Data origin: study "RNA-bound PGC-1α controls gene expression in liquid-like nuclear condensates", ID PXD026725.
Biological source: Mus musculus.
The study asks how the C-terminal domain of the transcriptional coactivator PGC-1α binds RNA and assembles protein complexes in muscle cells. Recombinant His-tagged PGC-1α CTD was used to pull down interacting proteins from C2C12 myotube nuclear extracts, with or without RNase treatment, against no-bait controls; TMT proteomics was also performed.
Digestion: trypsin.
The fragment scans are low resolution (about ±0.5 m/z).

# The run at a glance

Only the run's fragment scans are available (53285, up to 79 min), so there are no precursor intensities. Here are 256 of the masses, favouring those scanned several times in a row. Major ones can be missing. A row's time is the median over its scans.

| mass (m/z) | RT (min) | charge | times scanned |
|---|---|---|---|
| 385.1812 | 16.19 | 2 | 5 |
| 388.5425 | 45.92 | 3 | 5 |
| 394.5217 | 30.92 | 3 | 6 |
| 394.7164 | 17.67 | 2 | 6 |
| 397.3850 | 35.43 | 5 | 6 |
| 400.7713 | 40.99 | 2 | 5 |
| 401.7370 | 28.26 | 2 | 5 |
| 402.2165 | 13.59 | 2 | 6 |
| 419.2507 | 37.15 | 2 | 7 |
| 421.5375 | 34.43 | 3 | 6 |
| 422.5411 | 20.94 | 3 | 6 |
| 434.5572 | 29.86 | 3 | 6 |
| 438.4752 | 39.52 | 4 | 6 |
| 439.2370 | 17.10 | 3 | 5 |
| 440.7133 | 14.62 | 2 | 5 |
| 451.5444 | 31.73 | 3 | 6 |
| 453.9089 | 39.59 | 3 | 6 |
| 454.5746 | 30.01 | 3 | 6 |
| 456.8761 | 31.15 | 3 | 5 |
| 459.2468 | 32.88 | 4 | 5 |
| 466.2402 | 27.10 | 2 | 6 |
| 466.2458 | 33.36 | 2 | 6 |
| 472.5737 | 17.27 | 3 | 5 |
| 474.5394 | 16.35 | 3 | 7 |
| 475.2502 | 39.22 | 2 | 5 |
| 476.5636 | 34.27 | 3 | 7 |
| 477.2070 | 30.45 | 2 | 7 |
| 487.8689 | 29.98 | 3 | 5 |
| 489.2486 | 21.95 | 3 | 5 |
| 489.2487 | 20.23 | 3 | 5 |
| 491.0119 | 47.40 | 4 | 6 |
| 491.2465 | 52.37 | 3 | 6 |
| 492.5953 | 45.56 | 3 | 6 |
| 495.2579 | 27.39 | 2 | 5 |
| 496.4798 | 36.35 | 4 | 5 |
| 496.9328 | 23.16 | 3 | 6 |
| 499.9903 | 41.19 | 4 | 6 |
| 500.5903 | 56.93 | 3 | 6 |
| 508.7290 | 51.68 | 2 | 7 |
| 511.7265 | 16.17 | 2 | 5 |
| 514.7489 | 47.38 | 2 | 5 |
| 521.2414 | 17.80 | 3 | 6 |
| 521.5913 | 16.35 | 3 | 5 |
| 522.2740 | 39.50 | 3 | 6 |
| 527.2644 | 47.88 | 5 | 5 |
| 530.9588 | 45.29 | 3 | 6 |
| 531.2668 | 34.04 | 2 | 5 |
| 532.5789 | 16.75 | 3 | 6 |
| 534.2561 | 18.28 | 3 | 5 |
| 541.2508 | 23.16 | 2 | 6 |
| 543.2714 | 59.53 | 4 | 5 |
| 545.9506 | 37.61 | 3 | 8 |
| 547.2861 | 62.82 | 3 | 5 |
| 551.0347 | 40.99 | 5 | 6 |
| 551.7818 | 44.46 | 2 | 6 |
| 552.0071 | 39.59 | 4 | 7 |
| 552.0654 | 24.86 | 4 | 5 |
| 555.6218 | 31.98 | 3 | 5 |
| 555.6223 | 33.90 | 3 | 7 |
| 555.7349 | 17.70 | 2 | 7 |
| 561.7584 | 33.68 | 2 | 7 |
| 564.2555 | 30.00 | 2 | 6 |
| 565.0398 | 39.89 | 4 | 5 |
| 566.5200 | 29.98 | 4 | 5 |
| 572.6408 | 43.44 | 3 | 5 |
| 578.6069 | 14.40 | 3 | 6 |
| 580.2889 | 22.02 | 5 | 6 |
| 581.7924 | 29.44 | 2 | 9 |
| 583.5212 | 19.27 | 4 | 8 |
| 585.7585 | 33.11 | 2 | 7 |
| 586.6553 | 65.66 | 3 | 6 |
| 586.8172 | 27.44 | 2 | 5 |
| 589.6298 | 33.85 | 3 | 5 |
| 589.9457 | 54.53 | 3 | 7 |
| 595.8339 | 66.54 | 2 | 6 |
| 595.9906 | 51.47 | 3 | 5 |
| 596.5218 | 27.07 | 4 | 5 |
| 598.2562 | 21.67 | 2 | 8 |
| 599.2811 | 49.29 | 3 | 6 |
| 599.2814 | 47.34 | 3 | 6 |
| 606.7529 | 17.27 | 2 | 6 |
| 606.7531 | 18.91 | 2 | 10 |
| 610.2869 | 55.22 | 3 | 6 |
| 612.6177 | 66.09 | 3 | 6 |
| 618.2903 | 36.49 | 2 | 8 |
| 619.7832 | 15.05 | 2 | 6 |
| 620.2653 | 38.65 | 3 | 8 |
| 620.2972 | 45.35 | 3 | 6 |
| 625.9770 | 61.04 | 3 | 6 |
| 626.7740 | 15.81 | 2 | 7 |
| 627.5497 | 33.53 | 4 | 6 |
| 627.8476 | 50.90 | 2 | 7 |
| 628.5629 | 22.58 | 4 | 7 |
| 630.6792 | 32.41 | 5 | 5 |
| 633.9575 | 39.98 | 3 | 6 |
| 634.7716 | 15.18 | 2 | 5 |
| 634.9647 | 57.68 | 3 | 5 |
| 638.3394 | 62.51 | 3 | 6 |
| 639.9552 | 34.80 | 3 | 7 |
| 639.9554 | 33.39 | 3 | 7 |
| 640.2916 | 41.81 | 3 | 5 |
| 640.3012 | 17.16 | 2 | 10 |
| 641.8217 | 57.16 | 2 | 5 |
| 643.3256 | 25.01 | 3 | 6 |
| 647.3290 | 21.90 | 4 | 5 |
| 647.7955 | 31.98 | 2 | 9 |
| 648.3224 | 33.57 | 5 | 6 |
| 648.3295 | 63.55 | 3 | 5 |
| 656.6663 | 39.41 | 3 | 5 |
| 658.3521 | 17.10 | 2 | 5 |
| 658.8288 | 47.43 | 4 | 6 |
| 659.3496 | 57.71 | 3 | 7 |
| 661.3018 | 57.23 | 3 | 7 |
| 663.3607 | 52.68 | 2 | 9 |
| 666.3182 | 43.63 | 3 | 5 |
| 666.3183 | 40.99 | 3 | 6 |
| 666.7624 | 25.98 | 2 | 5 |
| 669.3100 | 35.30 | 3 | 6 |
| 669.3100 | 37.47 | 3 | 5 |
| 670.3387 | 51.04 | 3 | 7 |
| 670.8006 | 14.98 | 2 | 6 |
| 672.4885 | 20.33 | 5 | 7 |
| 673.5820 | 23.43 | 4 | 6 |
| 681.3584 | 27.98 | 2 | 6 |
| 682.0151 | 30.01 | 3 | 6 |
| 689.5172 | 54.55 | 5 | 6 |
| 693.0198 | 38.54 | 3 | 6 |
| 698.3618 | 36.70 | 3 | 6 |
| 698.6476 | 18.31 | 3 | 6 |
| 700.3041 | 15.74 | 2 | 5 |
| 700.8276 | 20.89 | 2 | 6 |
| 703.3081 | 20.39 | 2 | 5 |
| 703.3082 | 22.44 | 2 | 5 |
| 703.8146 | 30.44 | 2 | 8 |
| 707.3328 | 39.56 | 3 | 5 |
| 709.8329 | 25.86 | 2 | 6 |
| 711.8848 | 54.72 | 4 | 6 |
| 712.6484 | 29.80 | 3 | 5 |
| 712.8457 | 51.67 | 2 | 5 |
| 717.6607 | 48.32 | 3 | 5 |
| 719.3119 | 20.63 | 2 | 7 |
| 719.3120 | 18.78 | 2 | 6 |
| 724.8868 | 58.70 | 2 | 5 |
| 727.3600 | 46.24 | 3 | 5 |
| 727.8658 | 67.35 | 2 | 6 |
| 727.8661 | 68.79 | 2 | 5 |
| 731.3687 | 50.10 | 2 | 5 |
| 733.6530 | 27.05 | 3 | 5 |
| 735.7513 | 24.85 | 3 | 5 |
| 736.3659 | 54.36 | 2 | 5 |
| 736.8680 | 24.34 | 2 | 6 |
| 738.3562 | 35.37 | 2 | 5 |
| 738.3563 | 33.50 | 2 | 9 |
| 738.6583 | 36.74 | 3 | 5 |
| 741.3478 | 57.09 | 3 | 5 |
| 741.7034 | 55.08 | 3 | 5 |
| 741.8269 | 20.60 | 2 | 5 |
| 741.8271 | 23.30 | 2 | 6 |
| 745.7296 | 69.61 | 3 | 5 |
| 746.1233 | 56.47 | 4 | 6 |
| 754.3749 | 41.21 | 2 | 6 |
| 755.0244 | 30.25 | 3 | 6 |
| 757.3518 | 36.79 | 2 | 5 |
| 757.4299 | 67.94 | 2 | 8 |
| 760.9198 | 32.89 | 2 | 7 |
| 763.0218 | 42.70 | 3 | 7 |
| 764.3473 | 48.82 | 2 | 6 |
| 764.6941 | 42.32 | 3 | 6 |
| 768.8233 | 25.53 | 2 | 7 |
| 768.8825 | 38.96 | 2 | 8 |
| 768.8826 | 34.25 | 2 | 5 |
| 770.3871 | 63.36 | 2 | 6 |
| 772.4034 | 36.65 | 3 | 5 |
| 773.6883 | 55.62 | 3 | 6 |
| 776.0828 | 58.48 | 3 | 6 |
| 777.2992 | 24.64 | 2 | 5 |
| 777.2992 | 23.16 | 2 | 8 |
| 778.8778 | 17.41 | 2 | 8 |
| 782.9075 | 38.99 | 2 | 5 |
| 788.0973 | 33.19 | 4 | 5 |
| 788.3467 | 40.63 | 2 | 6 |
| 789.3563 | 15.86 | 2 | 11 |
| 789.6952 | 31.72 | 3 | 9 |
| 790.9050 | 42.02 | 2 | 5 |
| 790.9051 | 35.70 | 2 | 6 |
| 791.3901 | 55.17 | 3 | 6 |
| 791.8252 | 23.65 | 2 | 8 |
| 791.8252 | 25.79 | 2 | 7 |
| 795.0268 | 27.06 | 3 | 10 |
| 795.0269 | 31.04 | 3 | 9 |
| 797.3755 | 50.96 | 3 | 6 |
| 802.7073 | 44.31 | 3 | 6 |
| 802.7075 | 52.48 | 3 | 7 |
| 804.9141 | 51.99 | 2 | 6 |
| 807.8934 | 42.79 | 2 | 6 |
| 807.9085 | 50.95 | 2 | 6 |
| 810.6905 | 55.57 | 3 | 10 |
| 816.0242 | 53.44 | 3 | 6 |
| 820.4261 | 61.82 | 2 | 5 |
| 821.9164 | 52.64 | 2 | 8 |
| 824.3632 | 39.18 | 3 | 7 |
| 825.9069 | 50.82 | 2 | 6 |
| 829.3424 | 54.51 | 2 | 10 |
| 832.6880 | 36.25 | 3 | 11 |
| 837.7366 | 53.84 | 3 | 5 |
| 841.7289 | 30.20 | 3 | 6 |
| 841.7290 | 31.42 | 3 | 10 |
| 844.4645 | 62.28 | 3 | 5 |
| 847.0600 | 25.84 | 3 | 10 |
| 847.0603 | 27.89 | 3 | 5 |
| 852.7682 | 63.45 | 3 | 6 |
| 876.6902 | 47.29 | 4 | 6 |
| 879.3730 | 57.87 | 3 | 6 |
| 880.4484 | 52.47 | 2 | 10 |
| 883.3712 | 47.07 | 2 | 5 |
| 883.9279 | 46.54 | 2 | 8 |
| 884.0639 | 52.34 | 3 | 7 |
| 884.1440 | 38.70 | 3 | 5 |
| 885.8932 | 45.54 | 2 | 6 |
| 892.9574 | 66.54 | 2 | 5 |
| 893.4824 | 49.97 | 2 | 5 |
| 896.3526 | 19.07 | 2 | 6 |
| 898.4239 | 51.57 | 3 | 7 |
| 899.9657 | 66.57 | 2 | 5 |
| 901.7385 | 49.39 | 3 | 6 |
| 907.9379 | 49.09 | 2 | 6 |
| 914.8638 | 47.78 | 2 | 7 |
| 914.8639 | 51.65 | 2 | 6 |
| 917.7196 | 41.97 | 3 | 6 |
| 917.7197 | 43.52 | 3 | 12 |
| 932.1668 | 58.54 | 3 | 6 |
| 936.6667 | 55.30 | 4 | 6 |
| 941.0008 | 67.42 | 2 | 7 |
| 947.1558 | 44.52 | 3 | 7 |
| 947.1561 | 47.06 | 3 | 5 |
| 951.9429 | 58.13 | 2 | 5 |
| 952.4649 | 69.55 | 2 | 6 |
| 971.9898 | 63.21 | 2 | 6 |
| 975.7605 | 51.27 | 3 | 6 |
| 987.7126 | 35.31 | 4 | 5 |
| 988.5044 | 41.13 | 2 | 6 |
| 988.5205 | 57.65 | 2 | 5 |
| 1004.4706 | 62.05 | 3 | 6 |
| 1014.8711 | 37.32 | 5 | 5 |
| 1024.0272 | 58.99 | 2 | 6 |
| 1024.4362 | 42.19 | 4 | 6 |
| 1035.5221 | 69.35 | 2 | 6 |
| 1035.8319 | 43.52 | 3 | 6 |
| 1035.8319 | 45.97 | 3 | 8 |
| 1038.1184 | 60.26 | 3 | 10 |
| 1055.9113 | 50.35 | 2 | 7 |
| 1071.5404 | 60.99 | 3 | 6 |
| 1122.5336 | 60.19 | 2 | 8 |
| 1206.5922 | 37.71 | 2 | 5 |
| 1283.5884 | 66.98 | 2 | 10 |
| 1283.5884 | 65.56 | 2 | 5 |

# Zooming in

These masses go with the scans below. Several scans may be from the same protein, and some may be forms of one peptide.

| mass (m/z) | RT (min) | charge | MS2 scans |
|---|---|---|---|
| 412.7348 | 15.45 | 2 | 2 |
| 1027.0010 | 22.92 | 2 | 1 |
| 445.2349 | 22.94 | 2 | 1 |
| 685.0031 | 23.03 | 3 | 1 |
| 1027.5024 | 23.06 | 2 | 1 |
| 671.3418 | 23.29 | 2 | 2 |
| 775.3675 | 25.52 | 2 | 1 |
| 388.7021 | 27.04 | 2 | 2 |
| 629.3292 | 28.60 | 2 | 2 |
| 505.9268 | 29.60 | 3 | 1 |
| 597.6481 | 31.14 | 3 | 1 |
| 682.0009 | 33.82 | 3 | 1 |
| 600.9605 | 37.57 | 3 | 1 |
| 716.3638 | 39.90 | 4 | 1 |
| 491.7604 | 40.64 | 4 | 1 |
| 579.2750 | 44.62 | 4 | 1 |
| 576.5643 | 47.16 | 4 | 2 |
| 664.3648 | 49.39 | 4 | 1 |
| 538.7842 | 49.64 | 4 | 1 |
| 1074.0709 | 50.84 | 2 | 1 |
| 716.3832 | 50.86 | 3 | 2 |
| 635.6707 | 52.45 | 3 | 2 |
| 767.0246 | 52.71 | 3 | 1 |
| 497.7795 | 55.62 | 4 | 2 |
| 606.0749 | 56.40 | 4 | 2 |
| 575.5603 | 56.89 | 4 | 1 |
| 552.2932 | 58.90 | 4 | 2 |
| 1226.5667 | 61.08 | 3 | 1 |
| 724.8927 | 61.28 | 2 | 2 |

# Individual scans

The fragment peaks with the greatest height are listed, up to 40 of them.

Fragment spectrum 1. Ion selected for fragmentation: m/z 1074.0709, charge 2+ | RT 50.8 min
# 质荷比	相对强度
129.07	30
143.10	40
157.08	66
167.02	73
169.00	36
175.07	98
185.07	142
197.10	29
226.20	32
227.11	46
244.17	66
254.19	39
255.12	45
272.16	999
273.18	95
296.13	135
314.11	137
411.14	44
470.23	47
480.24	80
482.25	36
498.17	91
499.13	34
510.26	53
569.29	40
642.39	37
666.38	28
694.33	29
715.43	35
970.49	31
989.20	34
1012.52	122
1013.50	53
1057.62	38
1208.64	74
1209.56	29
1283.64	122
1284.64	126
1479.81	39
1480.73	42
Fragment matches: 175.07 = y1 | 272.16 = y2 | 715.43 = y6 | 970.49 = y9 | 1057.62 = y10 | 1283.64 = y12 | 642.39 = y12++ | 1479.81 = y14 | 989.20 = y19++ | 157.08 = y1-H2O | 254.19 = y2-H2O | 255.12 = y2-NH3 | 498.17 = y4-NH3 | 143.10 = a2 | 499.13 = y4-NH3 isotope | 1480.73 = y14 isotope
First choice: AVPSPSEPVPESGVVSIKDPR
ID confidence: very likely
From: Microtubule-associated protein (Map4, A0A0G2JFH2)

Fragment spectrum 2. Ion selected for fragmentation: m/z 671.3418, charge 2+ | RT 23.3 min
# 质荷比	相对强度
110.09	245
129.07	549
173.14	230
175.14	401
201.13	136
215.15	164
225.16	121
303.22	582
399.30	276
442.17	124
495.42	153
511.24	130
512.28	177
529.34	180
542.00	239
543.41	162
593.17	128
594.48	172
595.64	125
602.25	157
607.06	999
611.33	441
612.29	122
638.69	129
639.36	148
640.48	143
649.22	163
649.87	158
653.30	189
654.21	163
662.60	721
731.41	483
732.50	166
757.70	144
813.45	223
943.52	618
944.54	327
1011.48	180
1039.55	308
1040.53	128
Fragment matches: 175.14 = y1 | 303.22 = y2 | 529.34 = y4 | 731.41 = y6 | 943.52 = y8 | 607.06 = y10++ | 399.30 = b3 | 611.33 = b5 | 813.45 = b7 | 1039.55 = b9 | 512.28 = y4-NH3 | 225.16 = b2-H2O | 215.15 = a2 | 511.24 = y4-H2O or b9-H2O++ | 662.60 = precursor-H2O++ | 612.29 = b5 isotope | 732.50 = y6 isotope | 944.54 = y8 isotope | 1040.53 = b9 isotope
First choice: ELRPDTTPEQR
ID confidence: near certain
From: Microtubule-associated protein (Map4, A0A0G2JFH2)

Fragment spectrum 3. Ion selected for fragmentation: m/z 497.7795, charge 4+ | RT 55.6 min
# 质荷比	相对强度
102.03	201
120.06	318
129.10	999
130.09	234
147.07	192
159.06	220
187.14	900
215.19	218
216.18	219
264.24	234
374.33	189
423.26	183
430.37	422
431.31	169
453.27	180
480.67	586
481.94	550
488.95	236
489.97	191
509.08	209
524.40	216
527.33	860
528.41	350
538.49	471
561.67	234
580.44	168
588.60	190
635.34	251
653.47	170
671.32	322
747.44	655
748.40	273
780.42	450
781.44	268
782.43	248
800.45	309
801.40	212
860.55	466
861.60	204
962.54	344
Fragment matches: 147.07 = y1 | 430.37 = y3 | 527.33 = y4 | 264.24 = y4++ | 671.32 = y6 | 800.45 = y7 | 216.18 = b2 | 962.54 = b9 | 481.94 = b9++ | 538.49 = b10++ | 780.42 = b15++ | 129.10 = y1-H2O | 653.47 = y6-H2O | 159.06 = imm(W) | 431.31 = y3 isotope | 528.41 = y4 isotope
First choice: SKPARVPPELLEGSPPWK
ID confidence: very likely
From: Microtubule-associated protein (Map4, A0A0G2JFH2)

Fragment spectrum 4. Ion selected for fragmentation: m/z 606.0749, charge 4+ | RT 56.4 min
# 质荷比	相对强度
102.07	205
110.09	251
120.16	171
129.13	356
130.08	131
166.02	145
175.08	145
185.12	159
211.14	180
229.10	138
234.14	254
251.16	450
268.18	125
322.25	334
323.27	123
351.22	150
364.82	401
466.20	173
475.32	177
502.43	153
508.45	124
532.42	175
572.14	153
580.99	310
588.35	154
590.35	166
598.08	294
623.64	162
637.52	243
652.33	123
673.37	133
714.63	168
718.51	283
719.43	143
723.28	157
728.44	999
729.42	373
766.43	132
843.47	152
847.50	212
Fragment matches: 234.14 = y2 | 475.32 = y4 | 590.35 = y5 | 718.51 = y7 | 847.50 = y8 | 251.16 = b2 | 322.25 = b3 | 532.42 = b5 | 766.43 = b7 | 580.99 = b11++ | 637.52 = b12++ | 673.37 = b13++ | 723.28 = b14++ | 129.13 = y1-H2O | 714.63 = b14-H2O++ | 843.47 = b16-H2O++ | 110.09 = imm(H) | 120.16 = imm(F) | 719.43 = y7 isotope
First choice: IHAPLFSHISGIATEEGADLKSK
ID confidence: near certain
From: Microtubule-associated protein (Map4, A0A0G2JFH2)

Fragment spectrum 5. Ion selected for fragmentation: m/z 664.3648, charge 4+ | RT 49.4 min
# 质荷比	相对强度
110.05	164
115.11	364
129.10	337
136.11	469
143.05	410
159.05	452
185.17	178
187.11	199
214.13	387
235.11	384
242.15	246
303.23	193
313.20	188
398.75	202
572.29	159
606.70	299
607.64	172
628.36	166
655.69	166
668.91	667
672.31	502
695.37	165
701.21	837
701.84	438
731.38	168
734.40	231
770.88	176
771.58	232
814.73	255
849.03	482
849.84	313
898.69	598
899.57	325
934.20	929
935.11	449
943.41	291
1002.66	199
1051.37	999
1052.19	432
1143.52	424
Relative to scan 2, the neutral mass is about 1312.76 Da heavier. The peaks in common include that scan's y2, y6, y8 and y10++.
Fragment matches: 303.23 = y2 | 731.38 = y6 | 943.41 = y8 | 606.70 = y10++ | 849.03 = y15++ | 898.69 = y16++ | 934.20 = y17++ | 1002.66 = y18++ | 668.91 = y18+++ | 1051.37 = y19++ | 701.21 = y19+++ | 734.40 = y20+++ | 814.73 = y22+++ | 143.05 = b2 | 214.13 = b3 | 770.88 = y21-H2O+++ | 115.11 = a2 | 110.05 = imm(H)
First choice: AAALQVPHAVGAVKELRPDTTPEQR
ID confidence: near certain
From: Microtubule-associated protein (Map4, A0A0G2JFH2)

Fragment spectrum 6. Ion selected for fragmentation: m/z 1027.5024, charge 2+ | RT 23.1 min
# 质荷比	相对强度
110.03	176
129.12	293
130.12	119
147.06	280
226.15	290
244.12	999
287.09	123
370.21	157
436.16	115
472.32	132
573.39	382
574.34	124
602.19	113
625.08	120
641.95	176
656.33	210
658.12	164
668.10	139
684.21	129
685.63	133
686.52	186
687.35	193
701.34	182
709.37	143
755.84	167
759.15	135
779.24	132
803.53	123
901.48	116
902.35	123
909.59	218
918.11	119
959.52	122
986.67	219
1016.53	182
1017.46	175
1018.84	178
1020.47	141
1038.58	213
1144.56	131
Fragment matches: 147.06 = y1 | 244.12 = y2 | 573.39 = y6 | 686.52 = y7 | 902.35 = y9 | 1016.53 = y10 | 1144.56 = y11 | 602.19 = b6 | 701.34 = b7 | 909.59 = b9 | 129.12 = y1-H2O | 226.15 = y2-H2O | 370.21 = y4-H2O | 684.21 = b7-NH3 | 1020.47 = b10-NH3 | 1018.84 = precursor-NH3++ | 110.03 = imm(H)
First choice: LSDDGNVAHKNSELGQGSPK selected as M+1
ID confidence: very likely
From: Microtubule-associated protein (Map4, A0A0G2JFH2)

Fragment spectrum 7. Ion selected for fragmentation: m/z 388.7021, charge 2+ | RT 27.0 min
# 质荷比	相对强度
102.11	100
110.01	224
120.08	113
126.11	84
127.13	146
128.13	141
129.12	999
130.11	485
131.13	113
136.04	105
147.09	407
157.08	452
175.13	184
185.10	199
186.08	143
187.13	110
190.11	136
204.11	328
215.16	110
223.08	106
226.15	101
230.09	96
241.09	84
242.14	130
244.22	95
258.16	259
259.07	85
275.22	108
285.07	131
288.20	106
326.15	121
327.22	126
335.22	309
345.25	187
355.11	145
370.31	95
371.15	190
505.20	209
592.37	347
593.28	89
Fragment matches: 147.09 = y1 | 204.11 = y2 | 335.22 = y3 | 505.20 = y5 | 592.37 = y6 | 345.25 = y7++ | 185.10 = b2 | 129.12 = y1-H2O | 157.08 = a2 | 244.22 = a3 | 593.28 = y6 isotope
First choice: SPSGLMGK
ID confidence: near certain
From: Microtubule-associated protein (Map4, A0A0G2JFH2)

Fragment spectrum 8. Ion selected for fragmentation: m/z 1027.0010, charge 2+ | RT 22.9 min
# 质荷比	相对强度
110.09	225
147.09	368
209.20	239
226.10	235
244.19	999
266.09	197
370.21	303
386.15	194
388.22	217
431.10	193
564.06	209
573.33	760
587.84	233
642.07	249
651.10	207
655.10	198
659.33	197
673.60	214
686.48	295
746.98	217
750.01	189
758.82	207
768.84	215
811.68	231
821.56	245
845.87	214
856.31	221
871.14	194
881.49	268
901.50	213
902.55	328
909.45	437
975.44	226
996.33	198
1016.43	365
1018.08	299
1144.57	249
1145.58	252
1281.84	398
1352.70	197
Fragment matches: 147.09 = y1 | 244.19 = y2 | 388.22 = y4 | 573.33 = y6 | 686.48 = y7 | 902.55 = y9 | 1016.43 = y10 | 1144.57 = y11 | 1281.84 = y12 | 1352.70 = y13 | 431.10 = b4 | 909.45 = b9 | 226.10 = y2-H2O | 370.21 = y4-H2O | 564.06 = y11-H2O++ | 881.49 = a9 | 1018.08 = precursor-H2O++ | 110.09 = imm(H)
First choice: LSDDGNVAHKNSELGQGSPK
ID confidence: near certain
From: Microtubule-associated protein (Map4, A0A0G2JFH2)

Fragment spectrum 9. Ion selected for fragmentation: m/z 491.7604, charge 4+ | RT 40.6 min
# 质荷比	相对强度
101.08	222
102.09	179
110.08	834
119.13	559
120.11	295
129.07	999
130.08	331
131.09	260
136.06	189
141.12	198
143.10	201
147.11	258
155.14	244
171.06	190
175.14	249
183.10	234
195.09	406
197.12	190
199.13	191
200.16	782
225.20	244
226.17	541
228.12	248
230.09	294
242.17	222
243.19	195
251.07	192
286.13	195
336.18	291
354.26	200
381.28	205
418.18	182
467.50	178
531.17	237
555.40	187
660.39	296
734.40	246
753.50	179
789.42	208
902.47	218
Fragment matches: 147.11 = y1 | 199.13 = y3++ | 753.50 = y7 | 555.40 = y10++ | 228.12 = b2 | 129.07 = y1-H2O | 242.17 = y2-H2O | 200.16 = a2 | 110.08 = imm(H)
First choice: NLLQQEEERAPATSHLK
ID confidence: very likely
From: Microtubule-associated protein (Map4, A0A0G2JFH2)

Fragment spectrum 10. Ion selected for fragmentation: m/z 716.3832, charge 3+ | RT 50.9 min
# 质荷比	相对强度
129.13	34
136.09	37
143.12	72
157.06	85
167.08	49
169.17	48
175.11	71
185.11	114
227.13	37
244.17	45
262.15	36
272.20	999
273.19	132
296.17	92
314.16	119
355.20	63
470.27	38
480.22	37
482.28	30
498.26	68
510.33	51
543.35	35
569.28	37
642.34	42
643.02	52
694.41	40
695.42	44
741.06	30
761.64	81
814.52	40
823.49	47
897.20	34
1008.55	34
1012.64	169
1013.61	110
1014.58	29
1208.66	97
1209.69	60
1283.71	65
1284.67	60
The same neutral mass as scan 1, in a different charge state and at about the same time. The peaks in common include scan 1's y1, y2, y12 and y12++.
Fragment matches: 175.11 = y1 | 272.20 = y2 | 814.52 = y7 | 1283.71 = y12 | 642.34 = y12++ | 897.20 = y17++ | 355.20 = b4 | 157.06 = y1-H2O | 185.11 = y3-H2O++ | 498.26 = y4-NH3 | 143.12 = a2 | 1284.67 = y12 isotope
First choice: AVPSPSEPVPESGVVSIKDPR
ID confidence: very likely
From: Microtubule-associated protein (Map4, A0A0G2JFH2)

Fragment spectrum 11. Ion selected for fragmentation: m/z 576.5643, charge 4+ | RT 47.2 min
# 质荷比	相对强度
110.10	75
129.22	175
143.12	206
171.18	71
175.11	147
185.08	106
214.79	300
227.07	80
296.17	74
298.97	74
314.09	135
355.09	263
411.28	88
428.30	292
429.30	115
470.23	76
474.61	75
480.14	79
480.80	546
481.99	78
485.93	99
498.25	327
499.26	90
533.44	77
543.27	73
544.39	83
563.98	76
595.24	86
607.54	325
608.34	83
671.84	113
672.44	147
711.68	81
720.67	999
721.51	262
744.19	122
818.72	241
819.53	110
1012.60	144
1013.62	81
Compared with scan 10, this peptide measures about 156.10 Da heavier. Recurring here: that scan's b4 and y1. Moved by the same mass, divided by the ion's charge: scan 10's y2 to 428.30 (y3 here), y12++ to 720.67 (y13++ here).
Fragment matches: 175.11 = y1 | 428.30 = y3 | 214.79 = y3++ | 543.27 = y4 | 485.93 = y8++ | 563.98 = y10++ | 607.54 = y11++ | 671.84 = y12++ | 720.67 = y13++ | 480.80 = y13+++ | 818.72 = y15++ | 171.18 = b2 | 355.09 = b4 | 314.09 = y2-NH3 | 411.28 = y3-NH3 | 143.12 = a2 | 711.68 = y13-H2O++ or y20+++ | 429.30 = y3 isotope
First choice: AVPSPSEPVPESGVVSIKDPRR
ID confidence: near certain
From: Microtubule-associated protein (Map4, A0A0G2JFH2)

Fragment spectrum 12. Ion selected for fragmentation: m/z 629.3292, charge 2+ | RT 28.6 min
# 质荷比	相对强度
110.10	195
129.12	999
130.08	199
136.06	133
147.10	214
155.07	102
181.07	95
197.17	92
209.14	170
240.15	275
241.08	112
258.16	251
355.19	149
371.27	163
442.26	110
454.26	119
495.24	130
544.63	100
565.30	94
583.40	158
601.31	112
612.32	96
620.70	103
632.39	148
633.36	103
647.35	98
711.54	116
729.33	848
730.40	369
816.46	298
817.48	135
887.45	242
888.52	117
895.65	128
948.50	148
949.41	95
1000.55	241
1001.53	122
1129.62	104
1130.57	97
Fragment matches: 147.10 = y1 | 632.39 = y5 | 729.33 = y6 | 816.46 = y7 | 887.45 = y8 | 1000.55 = y9 | 1129.62 = y10 | 565.30 = y10++ | 258.16 = b2 | 371.27 = b3 | 442.26 = b4 | 129.12 = y1-H2O | 240.15 = b2-H2O | 730.40 = y6 isotope | 817.48 = y7 isotope | 888.52 = y8 isotope | 1001.53 = y9 isotope
First choice: KEIASPPC(+57.02)VEK
ID confidence: near certain
From: Microtubule-associated protein (Map4, A0A0G2JFH2)

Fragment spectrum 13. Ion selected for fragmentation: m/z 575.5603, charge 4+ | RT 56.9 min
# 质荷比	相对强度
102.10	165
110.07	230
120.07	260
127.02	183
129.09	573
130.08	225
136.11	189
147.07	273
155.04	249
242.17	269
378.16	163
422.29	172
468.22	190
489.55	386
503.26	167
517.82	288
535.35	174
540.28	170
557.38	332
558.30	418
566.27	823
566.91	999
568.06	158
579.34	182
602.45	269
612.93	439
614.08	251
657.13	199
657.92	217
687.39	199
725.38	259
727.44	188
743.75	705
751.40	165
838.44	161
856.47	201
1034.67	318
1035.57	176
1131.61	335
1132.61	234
Fragment matches: 147.07 = y1 | 422.29 = y3 | 535.35 = y4 | 751.40 = y6 | 489.55 = y8++ | 1034.67 = y9 | 517.82 = y9++ | 1131.61 = y10 | 566.27 = y10++ | 378.16 = y10+++ | 856.47 = b7 | 129.09 = y1-H2O | 468.22 = b4-H2O | 725.38 = b6-H2O | 838.44 = b7-H2O | 102.10 = a1 | 120.07 = imm(F) | 1035.57 = y9 isotope | 1132.61 = y10 isotope
First choice: ELKDQELIQAPGPESELFKK
ID confidence: near certain
From: Microtubule-associated protein (Map4, A0A0G2JFH2)

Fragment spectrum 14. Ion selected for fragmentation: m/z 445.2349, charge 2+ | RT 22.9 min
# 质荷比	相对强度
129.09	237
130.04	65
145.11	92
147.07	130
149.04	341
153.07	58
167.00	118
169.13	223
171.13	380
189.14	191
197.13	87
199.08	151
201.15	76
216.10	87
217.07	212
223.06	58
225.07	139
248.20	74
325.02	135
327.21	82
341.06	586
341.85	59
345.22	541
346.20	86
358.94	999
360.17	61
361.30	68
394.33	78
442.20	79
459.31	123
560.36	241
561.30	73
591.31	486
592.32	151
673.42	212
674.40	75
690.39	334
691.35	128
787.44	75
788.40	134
Fragment matches: 147.07 = y1 | 248.20 = y2 | 345.22 = y3 | 459.31 = y4 | 560.36 = y5 | 673.42 = y6 | 788.40 = y7 | 217.07 = b2 | 129.09 = y1-H2O | 327.21 = y3-H2O | 442.20 = y4-NH3 | 199.08 = b2-H2O | 189.14 = a2 | 561.30 = y5 isotope | 674.40 = y6 isotope
First choice: TDITNPTK
ID confidence: near certain
From: Microtubule-associated protein (Map4, A0A0G2JFH2)

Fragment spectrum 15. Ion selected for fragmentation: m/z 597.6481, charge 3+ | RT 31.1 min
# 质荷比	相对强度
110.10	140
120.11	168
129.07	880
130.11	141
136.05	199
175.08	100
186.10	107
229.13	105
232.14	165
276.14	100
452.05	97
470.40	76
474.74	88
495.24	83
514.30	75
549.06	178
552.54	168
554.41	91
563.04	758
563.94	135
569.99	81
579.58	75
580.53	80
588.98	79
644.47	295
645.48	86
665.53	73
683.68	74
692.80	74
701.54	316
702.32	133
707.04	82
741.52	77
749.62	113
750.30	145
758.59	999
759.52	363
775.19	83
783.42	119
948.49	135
Fragment matches: 175.08 = y1 | 232.14 = y2 | 514.30 = y9++ | 563.04 = y10++ | 644.47 = y11++ | 701.54 = y12++ | 758.59 = y13++ | 276.14 = b2 | 783.42 = y7-NH3 | 707.04 = b12-H2O++ | 120.11 = imm(F) | 136.05 = imm(Y)
First choice: FKNNYPVQPSRVEGR
ID confidence: near certain
From: Microtubule-associated protein (Map4, A0A0G2JFH2)

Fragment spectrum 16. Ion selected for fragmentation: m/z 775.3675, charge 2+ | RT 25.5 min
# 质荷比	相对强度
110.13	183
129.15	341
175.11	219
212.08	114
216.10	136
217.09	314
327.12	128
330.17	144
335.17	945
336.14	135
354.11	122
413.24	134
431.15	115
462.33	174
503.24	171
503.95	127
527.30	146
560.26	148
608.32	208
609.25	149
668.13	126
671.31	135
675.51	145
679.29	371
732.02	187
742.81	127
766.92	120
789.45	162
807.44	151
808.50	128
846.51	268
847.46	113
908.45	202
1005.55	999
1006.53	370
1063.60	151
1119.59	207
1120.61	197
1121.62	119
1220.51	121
Compared with scan 14, this peptide measures about 660.27 Da heavier. The peaks in common include that scan's b2. Shifted by that mass: scan 14's y1 to 807.44 (y7 here), y2 to 908.45 (y8 here), y3 to 1005.55 (y9 here), y4 to 1119.59 (y10 here), y5 to 1220.51 (y11 here).
Fragment matches: 175.11 = y1 | 335.17 = y2 | 608.32 = y5 | 679.29 = y6 | 807.44 = y7 | 908.45 = y8 | 1005.55 = y9 | 503.24 = y9++ | 1119.59 = y10 | 560.26 = y10++ | 1220.51 = y11 | 217.09 = b2 | 330.17 = b3 | 431.15 = b4 | 789.45 = y7-H2O | 413.24 = b4-H2O | 527.30 = b5-H2O | 1006.53 = y9 isotope
First choice: TDITNPTKATGDC(+57.02)R
ID confidence: near certain
From: Microtubule-associated protein (Map4, A0A0G2JFH2)

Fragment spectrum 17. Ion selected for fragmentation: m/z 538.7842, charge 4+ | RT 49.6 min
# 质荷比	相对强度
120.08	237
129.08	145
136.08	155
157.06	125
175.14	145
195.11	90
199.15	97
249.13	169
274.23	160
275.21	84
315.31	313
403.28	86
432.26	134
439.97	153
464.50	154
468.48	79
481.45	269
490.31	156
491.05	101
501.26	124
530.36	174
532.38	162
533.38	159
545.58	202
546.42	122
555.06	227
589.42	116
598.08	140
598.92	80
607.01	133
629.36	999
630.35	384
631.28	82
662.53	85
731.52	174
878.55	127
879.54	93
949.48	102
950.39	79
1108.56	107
Fragment matches: 175.14 = y1 | 274.23 = y2 | 403.28 = y3 | 532.38 = y4 | 629.36 = y5 | 315.31 = y5++ | 195.11 = b2 | 731.52 = b7 | 878.55 = b8 | 439.97 = b8++ | 490.31 = b9++ | 1108.56 = b10 | 555.06 = b10++ | 662.53 = b12++ | 157.06 = y1-H2O | 481.45 = b9-H2O++ | 589.42 = b11-H2O++ | 120.08 = imm(F) | 630.35 = y5 isotope
First choice: GHLRPAVFTESQSLPEEVR
ID confidence: near certain
From: Microtubule-associated protein (Map4, A0A0G2JFH2)

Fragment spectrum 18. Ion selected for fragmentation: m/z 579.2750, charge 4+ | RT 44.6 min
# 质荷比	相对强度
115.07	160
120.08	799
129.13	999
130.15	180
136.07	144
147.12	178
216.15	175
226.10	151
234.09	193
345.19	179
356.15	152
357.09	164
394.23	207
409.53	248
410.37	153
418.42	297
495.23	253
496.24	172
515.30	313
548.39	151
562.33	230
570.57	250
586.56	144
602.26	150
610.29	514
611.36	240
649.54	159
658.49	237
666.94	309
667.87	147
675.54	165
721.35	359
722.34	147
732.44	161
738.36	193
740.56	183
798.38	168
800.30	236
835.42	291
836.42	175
Fragment matches: 147.12 = y1 | 234.09 = y2 | 394.23 = y3 | 495.23 = y4 | 610.29 = y5 | 738.36 = y6 | 835.42 = y7 | 418.42 = y7++ | 548.39 = y9++ | 216.15 = b2 | 345.19 = b3 | 602.26 = b5 | 666.94 = b11++ | 740.56 = b12++ | 129.13 = y1-H2O | 120.08 = imm(F) | 611.36 = y5 isotope | 836.42 = y7 isotope
First choice: KSEQENNNFKLFPQDTC(+57.02)SK
ID confidence: near certain
From: Microtubule-associated protein (Map4, A0A0G2JFH2)

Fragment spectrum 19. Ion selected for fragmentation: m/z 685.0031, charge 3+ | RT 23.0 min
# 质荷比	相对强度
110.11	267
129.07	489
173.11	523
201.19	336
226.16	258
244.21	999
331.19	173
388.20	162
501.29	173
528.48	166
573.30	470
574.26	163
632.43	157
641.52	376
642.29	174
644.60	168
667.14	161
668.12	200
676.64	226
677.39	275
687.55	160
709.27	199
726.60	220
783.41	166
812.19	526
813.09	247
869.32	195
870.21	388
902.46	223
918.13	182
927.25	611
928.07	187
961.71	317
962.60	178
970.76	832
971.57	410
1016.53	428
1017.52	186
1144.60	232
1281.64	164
Same neutral mass as scan 8, in a different charge state and at about the same time. The peaks in common include scan 8's y2, y4, y6, y9, y10, y11 and y12.
Fragment matches: 244.21 = y2 | 331.19 = y3 | 388.20 = y4 | 573.30 = y6 | 902.46 = y9 | 1016.53 = y10 | 1144.60 = y11 | 1281.64 = y12 | 641.52 = y12++ | 676.64 = y13++ | 726.60 = y14++ | 783.41 = y15++ | 812.19 = y16++ | 869.32 = y17++ | 927.25 = y18++ | 970.76 = y19++ | 201.19 = b2 | 129.07 = y1-H2O | 226.16 = y2-H2O | 632.43 = y12-H2O++ | 918.13 = y18-H2O++ | 961.71 = y19-H2O++ | 173.11 = a2 | 110.11 = imm(H) | 574.26 = y6 isotope | 1017.52 = y10 isotope
First choice: LSDDGNVAHKNSELGQGSPK
ID confidence: near certain
From: Microtubule-associated protein (Map4, A0A0G2JFH2)

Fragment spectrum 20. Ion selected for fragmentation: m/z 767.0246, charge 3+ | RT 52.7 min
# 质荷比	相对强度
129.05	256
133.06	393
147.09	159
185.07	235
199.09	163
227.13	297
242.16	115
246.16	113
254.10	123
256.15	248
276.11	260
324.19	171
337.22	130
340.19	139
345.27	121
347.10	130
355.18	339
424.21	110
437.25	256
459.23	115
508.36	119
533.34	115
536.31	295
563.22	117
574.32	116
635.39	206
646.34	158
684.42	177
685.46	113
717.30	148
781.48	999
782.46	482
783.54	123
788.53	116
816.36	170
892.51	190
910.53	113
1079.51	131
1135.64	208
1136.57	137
Fragment matches: 147.09 = y1 | 246.16 = y2 | 345.27 = y3 | 684.42 = y6 | 781.48 = y7 | 1135.64 = y10 | 276.11 = b2 | 347.10 = b3 | 563.22 = b5 | 717.30 = b7 | 816.36 = b8 | 129.05 = y1-H2O | 892.51 = y8-NH3 | 782.46 = y7 isotope | 1136.57 = y10 isotope
First choice: DC(+57.02)AESPGVTSC(+57.02)PEQPPEIVVK
ID confidence: near certain
From: Microtubule-associated protein (Map4, A0A0G2JFH2)

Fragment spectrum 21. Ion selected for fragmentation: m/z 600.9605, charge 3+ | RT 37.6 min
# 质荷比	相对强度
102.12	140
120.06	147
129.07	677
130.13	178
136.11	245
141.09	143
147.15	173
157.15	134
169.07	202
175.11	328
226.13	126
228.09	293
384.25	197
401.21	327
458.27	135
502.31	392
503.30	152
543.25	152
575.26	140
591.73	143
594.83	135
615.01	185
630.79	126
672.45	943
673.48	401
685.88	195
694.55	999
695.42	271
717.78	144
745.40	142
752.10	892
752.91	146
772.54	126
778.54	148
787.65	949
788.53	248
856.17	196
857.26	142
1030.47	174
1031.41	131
Fragment matches: 175.11 = y1 | 401.21 = y3 | 502.31 = y4 | 672.45 = y6 | 694.55 = y12++ | 752.10 = y13++ | 787.65 = y14++ | 228.09 = b3 | 1030.47 = b10 | 157.15 = y1-H2O | 384.25 = y3-NH3 | 778.54 = y14-H2O++ | 503.30 = y4 isotope | 673.48 = y6 isotope | 1031.41 = b10 isotope
First choice: GGLADC(+57.02)RENGVGITPER
ID confidence: near certain
From: Microtubule-associated protein (Map4, A0A0G2JFH2)

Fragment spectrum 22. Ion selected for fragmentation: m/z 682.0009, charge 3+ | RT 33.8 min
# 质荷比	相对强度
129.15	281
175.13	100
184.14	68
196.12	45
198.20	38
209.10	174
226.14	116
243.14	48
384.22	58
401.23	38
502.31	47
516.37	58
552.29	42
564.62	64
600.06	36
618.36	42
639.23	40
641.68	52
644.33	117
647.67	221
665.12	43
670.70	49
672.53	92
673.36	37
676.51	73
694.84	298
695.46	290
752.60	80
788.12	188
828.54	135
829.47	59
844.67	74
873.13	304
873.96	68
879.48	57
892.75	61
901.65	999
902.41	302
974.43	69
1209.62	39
Compared with scan 21, the neutral mass is about 243.12 Da heavier. Shared peaks include scan 21's y1, y3, y4, y6, y12++, y13++ and y14++.
Fragment matches: 175.13 = y1 | 401.23 = y3 | 502.31 = y4 | 672.53 = y6 | 828.54 = y8 | 694.84 = y12++ | 752.60 = y13++ | 788.12 = y14++ | 844.67 = y15++ | 873.13 = y16++ | 901.65 = y17++ | 644.33 = y18+++ | 243.14 = b2 | 384.22 = y3-NH3 | 226.14 = b2-NH3 | 600.06 = b11-H2O++ | 673.36 = y6 isotope | 829.47 = y8 isotope
First choice: NKGGLADC(+57.02)REN(+0.98)GVGITPER
ID confidence: very likely
From: Microtubule-associated protein (Map4, A0A0G2JFH2)

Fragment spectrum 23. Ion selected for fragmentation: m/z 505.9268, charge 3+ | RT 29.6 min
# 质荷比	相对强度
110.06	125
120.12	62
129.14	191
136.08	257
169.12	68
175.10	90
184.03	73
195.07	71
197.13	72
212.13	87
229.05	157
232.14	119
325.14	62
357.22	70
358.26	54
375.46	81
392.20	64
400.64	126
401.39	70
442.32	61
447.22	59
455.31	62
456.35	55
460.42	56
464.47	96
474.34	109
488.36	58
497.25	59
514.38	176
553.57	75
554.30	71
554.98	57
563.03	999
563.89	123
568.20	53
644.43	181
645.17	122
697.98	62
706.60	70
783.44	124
Against scan 15, the neutral mass is about 275.16 Da lighter. Shared peaks include scan 15's y1, y2, y9++, y10++ and y11++.
Fragment matches: 175.10 = y1 | 232.14 = y2 | 460.42 = y4 | 400.64 = y7++ | 514.38 = y9++ | 563.03 = y10++ | 644.43 = y11++ | 229.05 = b2 | 392.20 = b3 | 783.44 = y7-NH3 | 212.13 = b2-NH3 | 136.08 = imm(Y)
First choice: NNYPVQPSRVEGR
ID confidence: near certain
From: Microtubule-associated protein (Map4, A0A0G2JFH2)

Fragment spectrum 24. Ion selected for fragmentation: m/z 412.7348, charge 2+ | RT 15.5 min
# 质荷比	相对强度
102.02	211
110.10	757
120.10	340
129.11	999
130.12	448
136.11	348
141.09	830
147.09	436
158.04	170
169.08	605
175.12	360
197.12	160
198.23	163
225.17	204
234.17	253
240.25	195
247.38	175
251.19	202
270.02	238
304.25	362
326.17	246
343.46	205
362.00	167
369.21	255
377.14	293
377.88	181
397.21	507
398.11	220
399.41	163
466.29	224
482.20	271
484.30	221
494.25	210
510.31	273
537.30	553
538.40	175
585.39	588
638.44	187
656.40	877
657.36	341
Fragment matches: 147.09 = y1 | 397.21 = y3 | 484.30 = y4 | 585.39 = y5 | 656.40 = y6 | 377.14 = y7++ | 169.08 = b2 | 240.25 = b3 | 129.11 = y1-H2O | 466.29 = y4-H2O | 141.09 = a2 | 110.10 = imm(H) | 657.36 = y6 isotope
First choice: APATSHLK
ID confidence: near certain
From: Microtubule-associated protein (Map4, A0A0G2JFH2)

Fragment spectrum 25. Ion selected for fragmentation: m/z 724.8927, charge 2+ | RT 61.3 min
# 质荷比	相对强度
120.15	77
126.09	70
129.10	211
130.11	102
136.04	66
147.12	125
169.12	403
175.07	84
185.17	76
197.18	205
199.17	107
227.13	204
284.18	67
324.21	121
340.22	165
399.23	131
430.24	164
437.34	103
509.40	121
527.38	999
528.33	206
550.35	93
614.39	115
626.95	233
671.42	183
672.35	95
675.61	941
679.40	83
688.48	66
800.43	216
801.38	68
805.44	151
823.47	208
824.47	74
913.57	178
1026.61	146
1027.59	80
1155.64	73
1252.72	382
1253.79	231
Relative to scan 3, this peptide measures about 539.32 Da lighter. Shared peaks include that scan's y1, y3, y4, y6 and y7.
Fragment matches: 147.12 = y1 | 430.24 = y3 | 527.38 = y4 | 614.39 = y5 | 671.42 = y6 | 800.43 = y7 | 913.57 = y8 | 1026.61 = y9 | 1155.64 = y10 | 1252.72 = y11 | 626.95 = y11++ | 675.61 = y12++ | 197.18 = b2 | 129.10 = y1-H2O | 509.40 = y4-H2O | 169.12 = a2 | 528.33 = y4 isotope | 672.35 = y6 isotope | 801.38 = y7 isotope | 1027.59 = y9 isotope | 1253.79 = y11 isotope
First choice: VPPELLEGSPPWK
ID confidence: near certain
From: Microtubule-associated protein (Map4, A0A0G2JFH2)

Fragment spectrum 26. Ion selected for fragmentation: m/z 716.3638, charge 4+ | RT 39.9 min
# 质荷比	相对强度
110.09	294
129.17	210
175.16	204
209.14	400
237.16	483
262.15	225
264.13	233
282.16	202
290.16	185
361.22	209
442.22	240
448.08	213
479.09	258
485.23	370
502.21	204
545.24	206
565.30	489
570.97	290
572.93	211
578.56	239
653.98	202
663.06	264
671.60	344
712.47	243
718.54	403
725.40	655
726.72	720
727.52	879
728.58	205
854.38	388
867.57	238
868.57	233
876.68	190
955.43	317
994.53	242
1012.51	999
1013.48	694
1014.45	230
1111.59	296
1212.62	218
Fragment matches: 175.16 = y1 | 262.15 = y2 | 361.22 = y3 | 565.30 = y5 | 725.40 = y6 | 854.38 = y7 | 955.43 = y8 | 1012.51 = y9 | 1111.59 = y10 | 1212.62 = y11 | 237.16 = b2 | 502.21 = b5 | 712.47 = b7 | 570.97 = b12++ | 663.06 = b14++ | 726.72 = b15++ | 485.23 = b15+++ | 876.68 = b18++ | 994.53 = y9-H2O | 290.16 = b3-H2O | 653.98 = b14-H2O++ | 867.57 = b18-H2O++ | 209.14 = a2 | 110.09 = imm(H) | 1013.48 = y9 isotope
First choice: HVAHGPLKSGVGPSQPTTVGTEC(+57.02)GFVSR
ID confidence: near certain
From: Microtubule-associated protein (Map4, A0A0G2JFH2)

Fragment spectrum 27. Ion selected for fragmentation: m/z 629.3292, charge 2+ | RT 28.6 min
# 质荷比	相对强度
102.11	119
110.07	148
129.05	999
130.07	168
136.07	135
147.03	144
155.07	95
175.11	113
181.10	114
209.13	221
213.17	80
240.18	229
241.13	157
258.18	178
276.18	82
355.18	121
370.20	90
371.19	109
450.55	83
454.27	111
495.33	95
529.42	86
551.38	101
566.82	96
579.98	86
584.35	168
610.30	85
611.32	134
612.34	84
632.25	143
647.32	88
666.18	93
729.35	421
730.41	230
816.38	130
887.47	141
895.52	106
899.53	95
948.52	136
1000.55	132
Same precursor as scan 12 and at about the same time. The peaks in common include scan 12's b2, b3, y1, y5, y6, y7, y8 and y9.
Fragment matches: 147.03 = y1 | 276.18 = y2 | 632.25 = y5 | 729.35 = y6 | 816.38 = y7 | 887.47 = y8 | 1000.55 = y9 | 258.18 = b2 | 371.19 = b3 | 529.42 = b5 | 129.05 = y1-H2O | 240.18 = b2-H2O | 730.41 = y6 isotope
First choice: KEIASPPC(+57.02)VEK
ID confidence: near certain
From: Microtubule-associated protein (Map4, A0A0G2JFH2)

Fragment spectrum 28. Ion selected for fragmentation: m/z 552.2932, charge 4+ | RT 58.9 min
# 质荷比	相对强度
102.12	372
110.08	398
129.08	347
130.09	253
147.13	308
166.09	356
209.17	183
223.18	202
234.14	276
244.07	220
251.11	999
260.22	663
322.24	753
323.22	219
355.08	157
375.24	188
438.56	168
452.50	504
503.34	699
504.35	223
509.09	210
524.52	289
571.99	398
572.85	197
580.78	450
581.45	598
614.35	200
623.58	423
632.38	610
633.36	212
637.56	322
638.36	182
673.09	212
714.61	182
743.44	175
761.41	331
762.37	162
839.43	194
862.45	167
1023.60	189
Compared with scan 4, this peptide measures about 215.13 Da lighter. Shared peaks include that scan's b2, b3, b11++, b12++ and b13++. Shifted by that mass: that scan's y4 to 260.22 (y2 here), y5 to 375.24 (y3 here), y7 to 503.34 (y5 here), y8 to 632.38 (y6 here).
Fragment matches: 147.13 = y1 | 260.22 = y2 | 375.24 = y3 | 503.34 = y5 | 632.38 = y6 | 761.41 = y7 | 862.45 = y8 | 251.11 = b2 | 322.24 = b3 | 452.50 = b8++ | 509.09 = b9++ | 580.78 = b11++ | 637.56 = b12++ | 673.09 = b13++ | 129.08 = y1-H2O | 614.35 = y6-H2O | 743.44 = y7-H2O | 234.14 = b2-NH3 | 571.99 = b11-H2O++ | 714.61 = b14-H2O++ | 223.18 = a2 | 110.08 = imm(H) | 504.35 = y5 isotope | 633.36 = y6 isotope | 762.37 = y7 isotope
First choice: IHAPLFSHISGIATEEGADLK
ID confidence: near certain
From: Microtubule-associated protein (Map4, A0A0G2JFH2)

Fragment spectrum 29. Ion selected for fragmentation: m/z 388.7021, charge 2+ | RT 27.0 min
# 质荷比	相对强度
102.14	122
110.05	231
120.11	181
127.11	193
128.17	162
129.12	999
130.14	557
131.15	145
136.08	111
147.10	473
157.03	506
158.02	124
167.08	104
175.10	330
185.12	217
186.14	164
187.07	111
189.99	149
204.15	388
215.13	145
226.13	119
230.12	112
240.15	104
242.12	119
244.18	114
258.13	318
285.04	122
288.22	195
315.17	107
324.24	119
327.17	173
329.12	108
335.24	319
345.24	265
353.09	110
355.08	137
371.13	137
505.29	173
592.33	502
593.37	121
Same precursor as scan 7 and at about the same time. Recurring here: scan 7's b2, y1, y2, y3, y5, y6 and y7++.
Fragment matches: 147.10 = y1 | 204.15 = y2 | 335.24 = y3 | 505.29 = y5 | 592.33 = y6 | 345.24 = y7++ | 185.12 = b2 | 329.12 = b4 | 129.12 = y1-H2O | 167.08 = b2-H2O | 157.03 = a2 | 244.18 = a3 | 593.37 = y6 isotope
First choice: SPSGLMGK
ID confidence: near certain
From: Microtubule-associated protein (Map4, A0A0G2JFH2)

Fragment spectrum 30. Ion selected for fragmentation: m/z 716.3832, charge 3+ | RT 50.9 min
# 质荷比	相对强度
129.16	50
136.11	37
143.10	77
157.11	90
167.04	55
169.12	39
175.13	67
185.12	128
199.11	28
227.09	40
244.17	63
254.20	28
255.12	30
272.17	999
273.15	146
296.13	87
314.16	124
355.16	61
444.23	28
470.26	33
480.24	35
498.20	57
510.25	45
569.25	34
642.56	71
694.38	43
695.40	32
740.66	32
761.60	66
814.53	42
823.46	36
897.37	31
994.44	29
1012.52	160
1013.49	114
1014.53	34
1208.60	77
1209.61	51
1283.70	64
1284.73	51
The same precursor as scan 10 and at about the same time. The peaks in common include that scan's b4, y1, y2, y7, y12 and y12++.
Fragment matches: 175.13 = y1 | 272.17 = y2 | 814.53 = y7 | 1283.70 = y12 | 642.56 = y12++ | 740.66 = y14++ | 355.16 = b4 | 157.11 = y1-H2O | 254.20 = y2-H2O | 255.12 = y2-NH3 | 185.12 = y3-H2O++ | 498.20 = y4-NH3 | 143.10 = a2 | 1284.73 = y12 isotope
First choice: AVPSPSEPVPESGVVSIKDPR
ID confidence: very likely
From: Microtubule-associated protein (Map4, A0A0G2JFH2)

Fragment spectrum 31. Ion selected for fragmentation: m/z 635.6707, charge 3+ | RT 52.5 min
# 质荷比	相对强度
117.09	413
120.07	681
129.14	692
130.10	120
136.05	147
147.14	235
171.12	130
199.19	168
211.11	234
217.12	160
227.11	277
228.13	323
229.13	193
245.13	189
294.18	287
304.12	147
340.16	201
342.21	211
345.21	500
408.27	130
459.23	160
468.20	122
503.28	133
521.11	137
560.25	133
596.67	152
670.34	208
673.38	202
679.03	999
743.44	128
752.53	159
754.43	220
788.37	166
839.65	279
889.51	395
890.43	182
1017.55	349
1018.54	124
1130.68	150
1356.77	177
Relative to scan 14, the neutral mass is about 1015.54 Da heavier. The peaks in common include that scan's y1, y3, y4, y5, y6 and y7.
Fragment matches: 147.14 = y1 | 345.21 = y3 | 459.23 = y4 | 560.25 = y5 | 673.38 = y6 | 788.37 = y7 | 889.51 = y8 | 1017.55 = y9 | 340.16 = y9+++ | 1130.68 = y10 | 1356.77 = y12 | 679.03 = y12++ | 752.53 = y13++ | 839.65 = y15++ | 228.13 = b2 | 129.14 = y1-H2O | 743.44 = y13-H2O++ | 211.11 = b2-NH3 | 670.34 = y12-NH3++ or y12-H2O++ | 120.07 = imm(F) | 890.43 = y8 isotope | 1018.54 = y9 isotope
First choice: VQSSFPEIKTDITNPTK
ID confidence: near certain
From: Microtubule-associated protein (Map4, A0A0G2JFH2)

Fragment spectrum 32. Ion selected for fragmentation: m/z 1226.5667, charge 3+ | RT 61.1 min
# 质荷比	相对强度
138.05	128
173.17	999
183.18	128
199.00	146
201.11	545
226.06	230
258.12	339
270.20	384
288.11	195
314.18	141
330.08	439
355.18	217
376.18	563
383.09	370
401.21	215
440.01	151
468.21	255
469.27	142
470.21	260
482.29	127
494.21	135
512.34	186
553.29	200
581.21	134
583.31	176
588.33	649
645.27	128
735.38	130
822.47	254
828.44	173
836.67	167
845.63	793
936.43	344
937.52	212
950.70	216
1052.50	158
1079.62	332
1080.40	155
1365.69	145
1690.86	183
Fragment matches: 376.18 = y3 | 588.33 = y5 | 735.38 = y6 | 822.47 = y7 | 936.43 = y8 | 1365.69 = y12 | 845.63 = y15++ | 950.70 = y17++ | 201.11 = b2 | 288.11 = b3 | 401.21 = b4 | 183.18 = b2-H2O | 270.20 = b3-H2O | 512.34 = b5-H2O | 583.31 = b6-H2O | 173.17 = a2 | 937.52 = y8 isotope
First choice: SISLEAVGSAGC(+57.02)EM(+15.99)LPC(+57.02)PIPQVGKEDNSFPDNSR
ID confidence: very likely
From: Microtubule-associated protein (Map4, A0A0G2JFH2)

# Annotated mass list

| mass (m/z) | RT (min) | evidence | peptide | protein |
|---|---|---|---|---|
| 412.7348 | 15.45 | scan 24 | APATSHLK | Map4 |
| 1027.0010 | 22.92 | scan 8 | LSDDGNVAHKNSELGQGSPK | Map4 |
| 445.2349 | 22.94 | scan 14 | TDITNPTK | Map4 |
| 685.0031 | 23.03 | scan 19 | LSDDGNVAHKNSELGQGSPK | Map4 |
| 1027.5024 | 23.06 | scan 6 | LSDDGNVAHKNSELGQGSPK selected as M+1 | Map4 |
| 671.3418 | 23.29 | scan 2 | ELRPDTTPEQR | Map4 |
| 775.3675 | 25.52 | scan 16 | TDITNPTKATGDC(+57.02)R | Map4 |
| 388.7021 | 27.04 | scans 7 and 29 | SPSGLMGK | Map4 |
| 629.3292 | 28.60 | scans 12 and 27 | KEIASPPC(+57.02)VEK | Map4 |
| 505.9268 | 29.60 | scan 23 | NNYPVQPSRVEGR | Map4 |
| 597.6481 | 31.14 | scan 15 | FKNNYPVQPSRVEGR | Map4 |
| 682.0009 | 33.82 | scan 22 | NKGGLADC(+57.02)REN(+0.98)GVGITPER | Map4 |
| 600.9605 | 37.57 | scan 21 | GGLADC(+57.02)RENGVGITPER | Map4 |
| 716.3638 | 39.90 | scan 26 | HVAHGPLKSGVGPSQPTTVGTEC(+57.02)GFVSR | Map4 |
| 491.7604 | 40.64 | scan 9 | NLLQQEEERAPATSHLK | Map4 |
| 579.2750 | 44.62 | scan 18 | KSEQENNNFKLFPQDTC(+57.02)SK | Map4 |
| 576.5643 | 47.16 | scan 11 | AVPSPSEPVPESGVVSIKDPRR | Map4 |
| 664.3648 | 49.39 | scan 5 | AAALQVPHAVGAVKELRPDTTPEQR | Map4 |
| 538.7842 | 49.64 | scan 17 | GHLRPAVFTESQSLPEEVR | Map4 |
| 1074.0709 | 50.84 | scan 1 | AVPSPSEPVPESGVVSIKDPR | Map4 |
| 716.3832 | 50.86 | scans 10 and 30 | AVPSPSEPVPESGVVSIKDPR | Map4 |
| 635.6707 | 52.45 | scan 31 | VQSSFPEIKTDITNPTK | Map4 |
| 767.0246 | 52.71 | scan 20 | DC(+57.02)AESPGVTSC(+57.02)PEQPPEIVVK | Map4 |
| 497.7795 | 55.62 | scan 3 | SKPARVPPELLEGSPPWK | Map4 |
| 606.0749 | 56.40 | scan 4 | IHAPLFSHISGIATEEGADLKSK | Map4 |
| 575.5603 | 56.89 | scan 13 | ELKDQELIQAPGPESELFKK | Map4 |
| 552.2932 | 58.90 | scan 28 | IHAPLFSHISGIATEEGADLK | Map4 |
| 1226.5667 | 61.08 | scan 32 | SISLEAVGSAGC(+57.02)EM(+15.99)LPC(+57.02)PIPQVGKEDNSFPDNSR | Map4 |
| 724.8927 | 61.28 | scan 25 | VPPELLEGSPPWK | Map4 |

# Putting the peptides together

- Scans 1, 2, 3, 4, 5, 6, 7, 8, 9, 10, 11, 12, 13, 14, 15, 16, 17, 18, 19, 20, 21, 22, 23, 24, 25, 26, 27, 28, 29, 30, 31 and 32: 26 peptides of Microtubule-associated protein (Map4, A0A0G2JFH2). These scans cover residues 59-76, 163-190, 196-216, 240-256, 333-357, 367-386, 427-448, 551-619, 698-720, 740-800, 845-863 and 890-908 of its 1441 residues.